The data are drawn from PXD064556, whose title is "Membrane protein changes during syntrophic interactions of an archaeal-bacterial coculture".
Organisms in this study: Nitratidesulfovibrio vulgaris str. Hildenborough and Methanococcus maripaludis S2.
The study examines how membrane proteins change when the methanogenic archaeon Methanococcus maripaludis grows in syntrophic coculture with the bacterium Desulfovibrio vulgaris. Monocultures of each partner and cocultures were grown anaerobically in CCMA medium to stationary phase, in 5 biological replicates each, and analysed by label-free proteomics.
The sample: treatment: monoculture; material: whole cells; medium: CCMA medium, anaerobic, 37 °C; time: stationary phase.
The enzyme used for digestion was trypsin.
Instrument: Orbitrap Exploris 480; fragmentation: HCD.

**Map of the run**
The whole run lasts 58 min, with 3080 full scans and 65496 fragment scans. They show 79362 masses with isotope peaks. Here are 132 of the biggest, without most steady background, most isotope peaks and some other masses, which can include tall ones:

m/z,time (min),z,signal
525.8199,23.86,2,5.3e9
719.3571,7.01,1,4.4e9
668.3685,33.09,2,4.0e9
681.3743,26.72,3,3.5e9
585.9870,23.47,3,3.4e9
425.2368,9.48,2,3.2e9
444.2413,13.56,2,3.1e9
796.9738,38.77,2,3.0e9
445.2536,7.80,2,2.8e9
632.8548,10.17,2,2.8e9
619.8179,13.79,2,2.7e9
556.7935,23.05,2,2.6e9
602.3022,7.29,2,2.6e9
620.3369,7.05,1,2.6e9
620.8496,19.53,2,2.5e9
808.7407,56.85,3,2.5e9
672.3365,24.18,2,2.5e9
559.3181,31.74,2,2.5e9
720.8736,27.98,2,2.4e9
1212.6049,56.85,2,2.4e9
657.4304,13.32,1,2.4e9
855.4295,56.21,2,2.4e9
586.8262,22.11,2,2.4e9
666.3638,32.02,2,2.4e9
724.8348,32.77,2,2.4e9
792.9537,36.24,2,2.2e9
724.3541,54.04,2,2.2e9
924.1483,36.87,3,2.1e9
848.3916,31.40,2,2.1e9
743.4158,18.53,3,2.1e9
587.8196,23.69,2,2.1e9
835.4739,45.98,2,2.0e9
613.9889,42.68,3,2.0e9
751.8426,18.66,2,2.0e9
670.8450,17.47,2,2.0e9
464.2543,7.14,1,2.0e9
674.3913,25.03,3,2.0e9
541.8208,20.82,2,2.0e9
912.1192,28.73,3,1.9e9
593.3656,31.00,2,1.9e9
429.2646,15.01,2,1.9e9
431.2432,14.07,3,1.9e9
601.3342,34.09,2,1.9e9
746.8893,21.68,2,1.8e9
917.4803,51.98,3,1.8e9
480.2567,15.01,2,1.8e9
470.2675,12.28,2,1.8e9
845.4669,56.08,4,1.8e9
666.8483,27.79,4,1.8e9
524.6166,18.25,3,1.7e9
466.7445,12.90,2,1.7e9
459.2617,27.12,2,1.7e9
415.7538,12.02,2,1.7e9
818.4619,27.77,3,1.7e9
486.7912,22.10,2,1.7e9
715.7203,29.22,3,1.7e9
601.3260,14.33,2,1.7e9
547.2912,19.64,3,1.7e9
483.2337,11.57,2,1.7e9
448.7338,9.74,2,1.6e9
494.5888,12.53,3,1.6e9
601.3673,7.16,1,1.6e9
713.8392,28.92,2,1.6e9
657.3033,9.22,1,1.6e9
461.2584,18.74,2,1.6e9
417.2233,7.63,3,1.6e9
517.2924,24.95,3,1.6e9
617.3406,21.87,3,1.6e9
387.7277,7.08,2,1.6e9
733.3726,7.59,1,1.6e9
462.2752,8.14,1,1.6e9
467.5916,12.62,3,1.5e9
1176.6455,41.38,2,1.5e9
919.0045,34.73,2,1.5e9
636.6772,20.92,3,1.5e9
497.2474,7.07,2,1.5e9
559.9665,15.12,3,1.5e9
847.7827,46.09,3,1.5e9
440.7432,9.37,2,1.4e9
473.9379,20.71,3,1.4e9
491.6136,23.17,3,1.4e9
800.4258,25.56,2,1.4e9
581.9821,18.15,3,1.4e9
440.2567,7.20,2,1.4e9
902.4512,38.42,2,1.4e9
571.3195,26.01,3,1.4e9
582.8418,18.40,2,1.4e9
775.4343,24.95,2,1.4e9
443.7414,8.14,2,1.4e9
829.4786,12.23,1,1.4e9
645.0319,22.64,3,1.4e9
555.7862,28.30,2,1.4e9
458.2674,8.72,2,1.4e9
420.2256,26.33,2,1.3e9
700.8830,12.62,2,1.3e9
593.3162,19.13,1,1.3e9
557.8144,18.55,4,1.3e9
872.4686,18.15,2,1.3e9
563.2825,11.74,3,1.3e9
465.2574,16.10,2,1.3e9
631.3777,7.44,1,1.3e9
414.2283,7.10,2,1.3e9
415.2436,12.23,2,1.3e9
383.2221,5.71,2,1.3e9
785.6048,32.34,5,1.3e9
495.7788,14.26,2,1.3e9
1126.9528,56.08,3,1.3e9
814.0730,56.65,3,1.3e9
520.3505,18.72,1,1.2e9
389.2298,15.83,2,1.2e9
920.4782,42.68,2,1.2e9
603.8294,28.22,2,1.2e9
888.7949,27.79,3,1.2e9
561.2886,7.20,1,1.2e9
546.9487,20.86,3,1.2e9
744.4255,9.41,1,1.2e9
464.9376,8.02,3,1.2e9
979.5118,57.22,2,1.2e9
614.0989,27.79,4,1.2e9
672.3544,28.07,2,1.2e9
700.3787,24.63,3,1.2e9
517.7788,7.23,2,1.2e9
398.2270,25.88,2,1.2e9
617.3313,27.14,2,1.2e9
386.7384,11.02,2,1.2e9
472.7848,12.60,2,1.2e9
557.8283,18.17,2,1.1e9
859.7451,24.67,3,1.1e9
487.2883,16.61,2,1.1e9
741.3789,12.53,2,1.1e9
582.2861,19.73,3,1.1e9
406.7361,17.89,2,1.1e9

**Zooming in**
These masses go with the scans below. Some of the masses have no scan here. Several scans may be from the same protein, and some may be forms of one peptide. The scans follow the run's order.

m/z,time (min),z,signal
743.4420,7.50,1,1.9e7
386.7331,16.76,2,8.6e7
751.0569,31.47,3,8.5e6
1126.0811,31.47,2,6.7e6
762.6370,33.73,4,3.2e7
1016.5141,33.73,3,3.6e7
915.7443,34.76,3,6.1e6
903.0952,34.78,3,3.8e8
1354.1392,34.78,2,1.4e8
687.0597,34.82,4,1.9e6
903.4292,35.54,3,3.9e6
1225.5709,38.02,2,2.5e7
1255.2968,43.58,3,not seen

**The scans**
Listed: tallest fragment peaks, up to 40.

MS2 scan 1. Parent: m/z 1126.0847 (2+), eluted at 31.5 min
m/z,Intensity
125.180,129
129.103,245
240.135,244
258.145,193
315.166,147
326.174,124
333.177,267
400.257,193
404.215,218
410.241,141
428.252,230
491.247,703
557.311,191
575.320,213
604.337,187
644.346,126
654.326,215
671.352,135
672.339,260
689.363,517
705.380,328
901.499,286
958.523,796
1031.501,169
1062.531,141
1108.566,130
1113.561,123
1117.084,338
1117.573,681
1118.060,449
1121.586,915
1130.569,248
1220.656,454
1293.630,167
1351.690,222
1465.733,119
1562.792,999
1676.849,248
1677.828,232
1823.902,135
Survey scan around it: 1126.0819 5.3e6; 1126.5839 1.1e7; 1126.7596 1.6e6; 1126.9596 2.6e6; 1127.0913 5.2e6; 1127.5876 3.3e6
Best hit: EKGIFNPNMVYGPVTISAGEK
Chance of being right: 99%
Protein: peptidylprolyl isomerase (slyD, Q6LZQ2)
Fragment annotation: {"y3": 333.177, "y4": 404.215, "y5": 491.247, "y6": 604.337, "y7": 705.380, "y9": 901.499, "y10": 958.523, "y11": 1121.586, "y12": 1220.656, "y13": 1351.690, "y14": 1465.733, "y15": 1562.792, "y16": 1676.849, "y17": 1823.902, "b2": 258.145, "b3": 315.166, "b4": 428.252, "b5": 575.320, "b6": 689.363, "b9": 1031.501, "b10": 1130.569, "b11": 1293.630, "y1-H2O": 129.103, "b2-H2O": 240.135, "b4-H2O": 410.241, "b5-H2O": 557.311, "b6-H2O": 671.352, "b6-NH3": 672.339, "a4": 400.257, "precursor-NH3^2": 1117.573}

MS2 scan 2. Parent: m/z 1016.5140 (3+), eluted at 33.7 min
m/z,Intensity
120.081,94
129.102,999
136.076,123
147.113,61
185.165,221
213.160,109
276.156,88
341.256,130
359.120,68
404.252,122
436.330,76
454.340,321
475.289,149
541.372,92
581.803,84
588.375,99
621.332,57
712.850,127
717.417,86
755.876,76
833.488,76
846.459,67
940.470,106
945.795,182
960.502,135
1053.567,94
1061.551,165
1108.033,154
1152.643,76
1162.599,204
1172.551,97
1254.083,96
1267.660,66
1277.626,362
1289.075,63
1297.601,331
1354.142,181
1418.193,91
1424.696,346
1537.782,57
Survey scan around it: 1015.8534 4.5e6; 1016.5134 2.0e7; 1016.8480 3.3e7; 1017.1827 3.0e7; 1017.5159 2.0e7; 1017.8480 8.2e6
Best hit: LVKISYEGYVDENLFDTTNEELAKEK
Chance of being right: 99%
Protein: peptidylprolyl isomerase (slyD, Q6LZQ2)
Fragment annotation: {"y1": 147.113, "y2": 276.156, "y3": 404.252, "y4": 475.289, "y5": 588.375, "y6": 717.417, "y7": 846.459, "y8": 960.502, "y9": 1061.551, "y10": 1162.599, "y10^2": 581.803, "y11": 1277.626, "y12": 1424.696, "y12^2": 712.850, "y13": 1537.782, "y19^2": 1108.033, "y20^2": 1172.551, "y21^2": 1254.083, "y22^2": 1297.601, "y23^2": 1354.142, "y24^2": 1418.193, "y24^3": 945.795, "b2": 213.160, "b3": 341.256, "b4": 454.340, "b5": 541.372, "b7": 833.488, "b9": 1053.567, "b10": 1152.643, "b11": 1267.660, "b13^2": 755.876, "y1-H2O": 129.102, "y22-NH3^2": 1289.075, "b4-H2O": 436.330, "a2": 185.165, "internal DEN": 359.120, "immonium F": 120.081, "immonium Y": 136.076}

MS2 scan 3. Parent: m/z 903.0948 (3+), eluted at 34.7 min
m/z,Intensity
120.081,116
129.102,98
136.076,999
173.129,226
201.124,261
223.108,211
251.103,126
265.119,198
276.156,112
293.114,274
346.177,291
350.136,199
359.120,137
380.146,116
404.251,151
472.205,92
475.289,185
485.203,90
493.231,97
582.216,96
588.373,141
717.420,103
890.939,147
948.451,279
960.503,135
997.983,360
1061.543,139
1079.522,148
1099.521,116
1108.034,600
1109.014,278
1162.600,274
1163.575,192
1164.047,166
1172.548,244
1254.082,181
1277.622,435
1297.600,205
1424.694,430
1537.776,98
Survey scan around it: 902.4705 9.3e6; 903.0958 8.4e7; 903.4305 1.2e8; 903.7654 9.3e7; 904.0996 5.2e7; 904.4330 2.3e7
Relative to scan 2, this peptide measures about 340.26 Da lighter. Recurring here: scan 2's y10, y11, y12, y13, y19^2, y20^2, y21^2 and y22^2. Shifted by that mass: scan 2's b7 to 493.231 (b4 here).
Best hit: ISYEGYVDENLFDTTNEELAKEK
Chance of being right: 99%
Protein: peptidylprolyl isomerase (slyD, Q6LZQ2)
Fragment annotation: {"y2": 276.156, "y3": 404.251, "y4": 475.289, "y5": 588.373, "y6": 717.420, "y8": 960.503, "y9": 1061.543, "y10": 1162.600, "y11": 1277.622, "y12": 1424.694, "y13": 1537.776, "y15^2": 890.939, "y16^2": 948.451, "y17^2": 997.983, "y18^2": 1079.522, "y19^2": 1108.034, "y20^2": 1172.548, "y21^2": 1254.082, "y22^2": 1297.600, "b2": 201.124, "b4": 493.231, "y1-H2O": 129.102, "y19-NH3^2": 1099.521, "b3-H2O": 346.177, "a2": 173.129, "internal SY-CO": 223.108, "internal SY": 251.103, "internal YE-CO": 265.119, "internal YE": 293.114, "internal YEG": 350.136, "internal DEN": 359.120, "internal SYE": 380.146, "internal DENL": 472.205, "immonium F": 120.081, "immonium Y": 136.076}

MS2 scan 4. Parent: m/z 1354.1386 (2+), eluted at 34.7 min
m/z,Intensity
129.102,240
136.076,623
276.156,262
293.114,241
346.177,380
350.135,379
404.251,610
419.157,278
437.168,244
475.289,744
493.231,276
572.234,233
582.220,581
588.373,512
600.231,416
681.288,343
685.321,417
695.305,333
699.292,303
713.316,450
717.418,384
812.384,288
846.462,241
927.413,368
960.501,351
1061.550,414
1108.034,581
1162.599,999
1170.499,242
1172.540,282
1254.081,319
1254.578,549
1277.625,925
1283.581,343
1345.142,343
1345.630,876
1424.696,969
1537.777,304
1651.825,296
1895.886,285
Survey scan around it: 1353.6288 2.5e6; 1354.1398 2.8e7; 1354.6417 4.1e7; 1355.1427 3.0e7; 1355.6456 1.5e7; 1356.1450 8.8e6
The same neutral mass as scan 3, at another charge and at about the same time. Shared peaks include that scan's y9, y10, y11, y12, y13, y19^2, y20^2 and y21^2.
Best hit: ISYEGYVDENLFDTTNEELAKEK
Chance of being right: 99%
Protein: peptidylprolyl isomerase (slyD, Q6LZQ2)
Fragment annotation: {"y2": 276.156, "y3": 404.251, "y4": 475.289, "y5": 588.373, "y6": 717.418, "y7": 846.462, "y8": 960.501, "y9": 1061.550, "y10": 1162.599, "y11": 1277.625, "y12": 1424.696, "y13": 1537.777, "y14": 1651.825, "y16": 1895.886, "y19^2": 1108.034, "y20^2": 1172.540, "y21^2": 1254.081, "b4": 493.231, "b6": 713.316, "b7": 812.384, "b8": 927.413, "b10": 1170.499, "b11": 1283.581, "y1-H2O": 129.102, "b3-H2O": 346.177, "b6-H2O": 695.305, "a6": 685.321, "precursor-H2O^2": 1345.142, "precursor-NH3^2": 1345.630, "internal YE": 293.114, "internal YEG": 350.135, "internal SYEG": 437.168, "immonium Y": 136.076, "y21^2 iso1": 1254.578}

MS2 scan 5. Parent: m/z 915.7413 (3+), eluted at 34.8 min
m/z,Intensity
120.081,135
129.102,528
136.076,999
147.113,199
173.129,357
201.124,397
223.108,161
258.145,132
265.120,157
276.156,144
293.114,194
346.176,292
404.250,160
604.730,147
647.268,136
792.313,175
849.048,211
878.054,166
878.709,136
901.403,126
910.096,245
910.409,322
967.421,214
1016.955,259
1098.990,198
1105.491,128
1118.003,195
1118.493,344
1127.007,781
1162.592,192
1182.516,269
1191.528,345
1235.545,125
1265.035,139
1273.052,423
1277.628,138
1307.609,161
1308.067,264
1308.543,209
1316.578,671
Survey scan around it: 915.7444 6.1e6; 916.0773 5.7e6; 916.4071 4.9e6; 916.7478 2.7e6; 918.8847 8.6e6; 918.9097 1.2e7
Compared with scan 4, this peptide measures about 37.94 Da heavier. Recurring here: that scan's y2, y3, y10 and y11. Moved by the same mass, divided by the ion's charge: scan 4's y19^2 to 1127.007, y20^2 to 1191.528, y21^2 to 1273.052.
Best hit: ISYEGYVDENLFDTTNEELAKEK with a calcium ion in place of two protons (+37.947 Da) (unlocalised)
Chance of being right: 90%
Protein: peptidylprolyl isomerase (slyD, Q6LZQ2)
Fragment annotation: {"y1": 147.113, "y2": 276.156, "y3": 404.250, "y10": 1162.592, "y11": 1277.628, "y16^2": 967.421, "y17^2": 1016.955, "y19^2": 1127.007, "y20^2": 1191.528, "y21^2": 1273.052, "y22^2": 1316.578, "y22^3": 878.054, "b2": 201.124, "b21^2": 1235.545, "y1-H2O": 129.102, "y2-H2O": 258.145, "y15-NH3^2": 901.403, "y19-H2O^2": 1118.003, "y19-NH3^2": 1118.493, "y20-H2O^2": 1182.516, "y22-NH3^2": 1308.067, "b3-H2O": 346.176, "a2": 173.129, "internal YE-CO": 265.120, "internal YE": 293.114, "immonium F": 120.081, "immonium Y": 136.076}

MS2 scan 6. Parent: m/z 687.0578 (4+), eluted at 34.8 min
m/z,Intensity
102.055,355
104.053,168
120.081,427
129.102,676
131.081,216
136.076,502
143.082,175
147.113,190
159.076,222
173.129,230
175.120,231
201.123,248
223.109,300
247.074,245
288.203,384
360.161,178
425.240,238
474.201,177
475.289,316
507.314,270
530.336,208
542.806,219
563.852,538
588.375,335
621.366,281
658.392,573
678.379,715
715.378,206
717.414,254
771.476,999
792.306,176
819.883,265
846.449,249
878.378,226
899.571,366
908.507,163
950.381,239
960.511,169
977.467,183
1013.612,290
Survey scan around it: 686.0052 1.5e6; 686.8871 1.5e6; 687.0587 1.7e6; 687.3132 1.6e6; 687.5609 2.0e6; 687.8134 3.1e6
Best hit: ISYEGYVDENLFDTTNEELAKEK plus a calcium ion in place of two protons (+37.947 Da), site not determined
Chance of being right: 40%
Protein: peptidylprolyl isomerase (slyD, Q6LZQ2), if the peptide is right
Fragment annotation: {"y1": 147.113, "y4": 475.289, "y5": 588.375, "y6": 717.414, "y7": 846.449, "y8": 960.511, "b2": 201.123, "y1-H2O": 129.102, "a2": 173.129, "immonium E": 102.055, "immonium F": 120.081, "immonium Y": 136.076}

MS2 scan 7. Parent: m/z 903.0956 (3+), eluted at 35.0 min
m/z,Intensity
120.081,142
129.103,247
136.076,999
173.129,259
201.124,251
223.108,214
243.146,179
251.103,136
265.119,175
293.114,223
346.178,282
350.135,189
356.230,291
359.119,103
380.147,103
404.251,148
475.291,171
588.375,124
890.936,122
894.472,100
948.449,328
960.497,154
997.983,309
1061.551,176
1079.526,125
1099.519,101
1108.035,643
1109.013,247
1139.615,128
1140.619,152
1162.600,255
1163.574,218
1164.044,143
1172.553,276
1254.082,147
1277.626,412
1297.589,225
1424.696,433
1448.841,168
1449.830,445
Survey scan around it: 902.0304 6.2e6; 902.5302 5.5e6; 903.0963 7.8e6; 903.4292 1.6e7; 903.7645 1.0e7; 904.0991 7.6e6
Same neutral mass as scan 4, in a different charge state and at about the same time. Shared peaks include that scan's y8, y9, y10, y11, y12, y19^2, y20^2 and y21^2.
Best hit: ISYEGYVDENLFDTTNEELAKEK
Chance of being right: 99%
Protein: peptidylprolyl isomerase (slyD, Q6LZQ2)
Fragment annotation: {"y3": 404.251, "y4": 475.291, "y5": 588.375, "y8": 960.497, "y9": 1061.551, "y10": 1162.600, "y11": 1277.626, "y12": 1424.696, "y15^2": 890.936, "y16^2": 948.449, "y17^2": 997.983, "y18^2": 1079.526, "y19^2": 1108.035, "y20^2": 1172.553, "y21^2": 1254.082, "y22^2": 1297.589, "b2": 201.124, "y1-H2O": 129.103, "y19-NH3^2": 1099.519, "y20-NH3^2": 1164.044, "b3-H2O": 346.178, "a2": 173.129, "internal SY-CO": 223.108, "internal SY": 251.103, "internal YE-CO": 265.119, "internal YE": 293.114, "internal YEG": 350.135, "internal DEN": 359.119, "internal SYE": 380.147, "immonium F": 120.081, "immonium Y": 136.076}

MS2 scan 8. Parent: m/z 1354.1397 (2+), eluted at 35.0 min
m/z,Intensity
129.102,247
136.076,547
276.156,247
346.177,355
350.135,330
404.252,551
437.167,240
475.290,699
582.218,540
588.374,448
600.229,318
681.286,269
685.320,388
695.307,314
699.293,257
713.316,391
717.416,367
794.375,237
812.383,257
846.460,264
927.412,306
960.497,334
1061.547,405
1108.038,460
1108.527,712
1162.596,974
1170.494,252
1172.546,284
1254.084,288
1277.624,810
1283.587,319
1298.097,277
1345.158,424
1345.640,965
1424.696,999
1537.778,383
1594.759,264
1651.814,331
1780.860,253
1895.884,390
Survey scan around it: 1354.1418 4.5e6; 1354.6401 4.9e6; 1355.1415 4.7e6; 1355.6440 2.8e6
The same neutral mass as scan 7, at another charge and at about the same time. The peaks in common include scan 7's y8, y9, y10, y11, y12, y19^2, y20^2 and y21^2.
Best hit: ISYEGYVDENLFDTTNEELAKEK
Chance of being right: 99%
Protein: peptidylprolyl isomerase (slyD, Q6LZQ2)
Fragment annotation: {"y2": 276.156, "y3": 404.252, "y4": 475.290, "y5": 588.374, "y6": 717.416, "y7": 846.460, "y8": 960.497, "y9": 1061.547, "y10": 1162.596, "y11": 1277.624, "y12": 1424.696, "y13": 1537.778, "y14": 1651.814, "y15": 1780.860, "y16": 1895.884, "y19^2": 1108.038, "y20^2": 1172.546, "y21^2": 1254.084, "b6": 713.316, "b7": 812.383, "b8": 927.412, "b10": 1170.494, "b11": 1283.587, "y1-H2O": 129.102, "b3-H2O": 346.177, "b6-H2O": 695.307, "b7-H2O": 794.375, "a6": 685.320, "precursor-NH3^2": 1345.640, "internal YEG": 350.135, "internal SYEG": 437.167, "immonium Y": 136.076}

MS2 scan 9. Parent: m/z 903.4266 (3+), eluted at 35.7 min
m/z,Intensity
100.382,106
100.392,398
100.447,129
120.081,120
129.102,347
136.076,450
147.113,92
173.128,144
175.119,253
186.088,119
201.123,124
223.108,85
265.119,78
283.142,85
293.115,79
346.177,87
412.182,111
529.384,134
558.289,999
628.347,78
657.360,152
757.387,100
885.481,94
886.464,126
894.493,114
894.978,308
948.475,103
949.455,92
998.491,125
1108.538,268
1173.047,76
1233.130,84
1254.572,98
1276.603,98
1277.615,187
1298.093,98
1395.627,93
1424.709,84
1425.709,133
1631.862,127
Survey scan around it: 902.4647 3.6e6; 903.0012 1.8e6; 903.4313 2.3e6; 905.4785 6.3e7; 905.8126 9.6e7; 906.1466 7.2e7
Compared with scan 7, the neutral mass is about 0.99 Da heavier. Recurring here: that scan's b2, y11 and y12. Moved by the same mass, divided by the ion's charge: scan 7's y17^2 to 998.491, y20^2 to 1173.047, y21^2 to 1254.572, y22^2 to 1298.093.
Best hit: ISYEGYVDEN[+0.9840]LFDTTNEELAKEK
Chance of being right: 80%
Protein: peptidylprolyl isomerase (slyD, Q6LZQ2), if the peptide is right
Fragment annotation: {"y1": 147.113, "y11": 1277.615, "y12": 1424.709, "y17^2": 998.491, "y20^2": 1173.047, "y21^2": 1254.572, "y22^2": 1298.093, "b2": 201.123, "y1-H2O": 129.102, "b3-H2O": 346.177, "a2": 173.128, "immonium F": 120.081, "immonium Y": 136.076, "y12 iso1": 1425.709}

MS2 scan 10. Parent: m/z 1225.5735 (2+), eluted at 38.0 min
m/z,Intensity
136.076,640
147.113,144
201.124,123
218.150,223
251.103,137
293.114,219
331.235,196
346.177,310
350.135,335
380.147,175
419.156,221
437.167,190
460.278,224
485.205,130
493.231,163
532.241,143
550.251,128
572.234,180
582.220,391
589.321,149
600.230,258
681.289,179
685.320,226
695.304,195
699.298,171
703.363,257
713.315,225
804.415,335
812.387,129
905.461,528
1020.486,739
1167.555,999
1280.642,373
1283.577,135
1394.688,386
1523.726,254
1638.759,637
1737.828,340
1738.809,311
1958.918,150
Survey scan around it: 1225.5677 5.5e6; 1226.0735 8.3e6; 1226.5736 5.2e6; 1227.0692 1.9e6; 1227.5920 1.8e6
Compared with scan 3, this peptide measures about 257.13 Da lighter. Shared peaks include that scan's b2 and b4. Moved by the same mass: that scan's y5 to 331.235 (y3 here), y6 to 460.278 (y4 here), y8 to 703.363 (y6 here), y9 to 804.415 (y7 here), y10 to 905.461 (y8 here).
Best hit: ISYEGYVDENLFDTTNEELAK
Chance of being right: 99%
Protein: peptidylprolyl isomerase (slyD, Q6LZQ2)
Fragment annotation: {"y1": 147.113, "y2": 218.150, "y3": 331.235, "y4": 460.278, "y5": 589.321, "y6": 703.363, "y7": 804.415, "y8": 905.461, "y9": 1020.486, "y10": 1167.555, "y11": 1280.642, "y12": 1394.688, "y13": 1523.726, "y14": 1638.759, "y15": 1737.828, "b2": 201.124, "b4": 493.231, "b5": 550.251, "b6": 713.315, "b7": 812.387, "b11": 1283.577, "b3-H2O": 346.177, "b5-H2O": 532.241, "b6-H2O": 695.304, "a6": 685.320, "internal SY": 251.103, "internal YE": 293.114, "internal YEG": 350.135, "internal SYE": 380.147, "internal SYEG": 437.167, "immonium Y": 136.076}

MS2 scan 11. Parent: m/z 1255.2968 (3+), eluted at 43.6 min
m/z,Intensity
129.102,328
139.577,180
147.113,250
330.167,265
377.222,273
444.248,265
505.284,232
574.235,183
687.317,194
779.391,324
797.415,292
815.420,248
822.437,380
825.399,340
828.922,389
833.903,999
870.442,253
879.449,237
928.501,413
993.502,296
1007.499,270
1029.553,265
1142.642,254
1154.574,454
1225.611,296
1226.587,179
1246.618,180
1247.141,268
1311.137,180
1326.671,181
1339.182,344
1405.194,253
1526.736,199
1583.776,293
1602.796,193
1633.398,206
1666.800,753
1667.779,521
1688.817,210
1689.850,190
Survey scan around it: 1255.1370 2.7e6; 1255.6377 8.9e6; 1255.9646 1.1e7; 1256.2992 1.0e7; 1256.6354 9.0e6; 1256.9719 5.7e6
Best hit: ISEENLKITIDGENVTLDLPENTAFM[+15.9949]QNLQMVK
Chance of being right: 90%
Protein: a variant or close relative of peptidylprolyl isomerase (slyD, Q6LZQ2)
Fragment annotation: {"y1": 147.113, "y3": 377.222, "y4": 505.284, "y8": 1007.499, "y9": 1154.574, "y10": 1225.611, "y11": 1326.671, "y14": 1666.800, "y14^2": 833.903, "b3": 330.167, "y1-H2O": 129.102, "y14-CH4SO": 1602.796, "b7-NH3": 797.415, "b16-NH3^2": 870.442}

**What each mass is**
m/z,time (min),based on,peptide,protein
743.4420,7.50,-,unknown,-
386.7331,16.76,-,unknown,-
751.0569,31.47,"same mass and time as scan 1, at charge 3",EKGIFNPNMVYGPVTISAGEK,slyD
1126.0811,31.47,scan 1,EKGIFNPNMVYGPVTISAGEK,slyD
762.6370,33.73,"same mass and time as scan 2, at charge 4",LVKISYEGYVDENLFDTTNEELAKEK,slyD
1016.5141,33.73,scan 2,LVKISYEGYVDENLFDTTNEELAKEK,slyD
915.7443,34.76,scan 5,ISYEGYVDENLFDTTNEELAKEK with a calcium ion in place of two protons (+37.947 Da) (unlocalised),slyD
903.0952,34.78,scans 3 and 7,ISYEGYVDENLFDTTNEELAKEK,slyD
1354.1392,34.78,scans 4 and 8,ISYEGYVDENLFDTTNEELAKEK,slyD
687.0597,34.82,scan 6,"ISYEGYVDENLFDTTNEELAKEK and a calcium ion in place of two protons (+37.947 Da), position not fixed by the fragments (only a guess)","slyD, if the peptide is right"
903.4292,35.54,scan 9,ISYEGYVDEN[+0.9840]LFDTTNEELAKEK (uncertain),"slyD, if the peptide is right"
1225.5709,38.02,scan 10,ISYEGYVDENLFDTTNEELAK,slyD
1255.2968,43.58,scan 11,ISEENLKITIDGENVTLDLPENTAFM[+15.9949]QNLQMVK,a variant or close relative of slyD

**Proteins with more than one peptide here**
- Scans 1, 2, 3, 4, 5, 7, 8, 10 and 11: 5 peptides of peptidylprolyl isomerase (slyD, Q6LZQ2) or of its close relatives. Scans 6 and 9 may belong here too.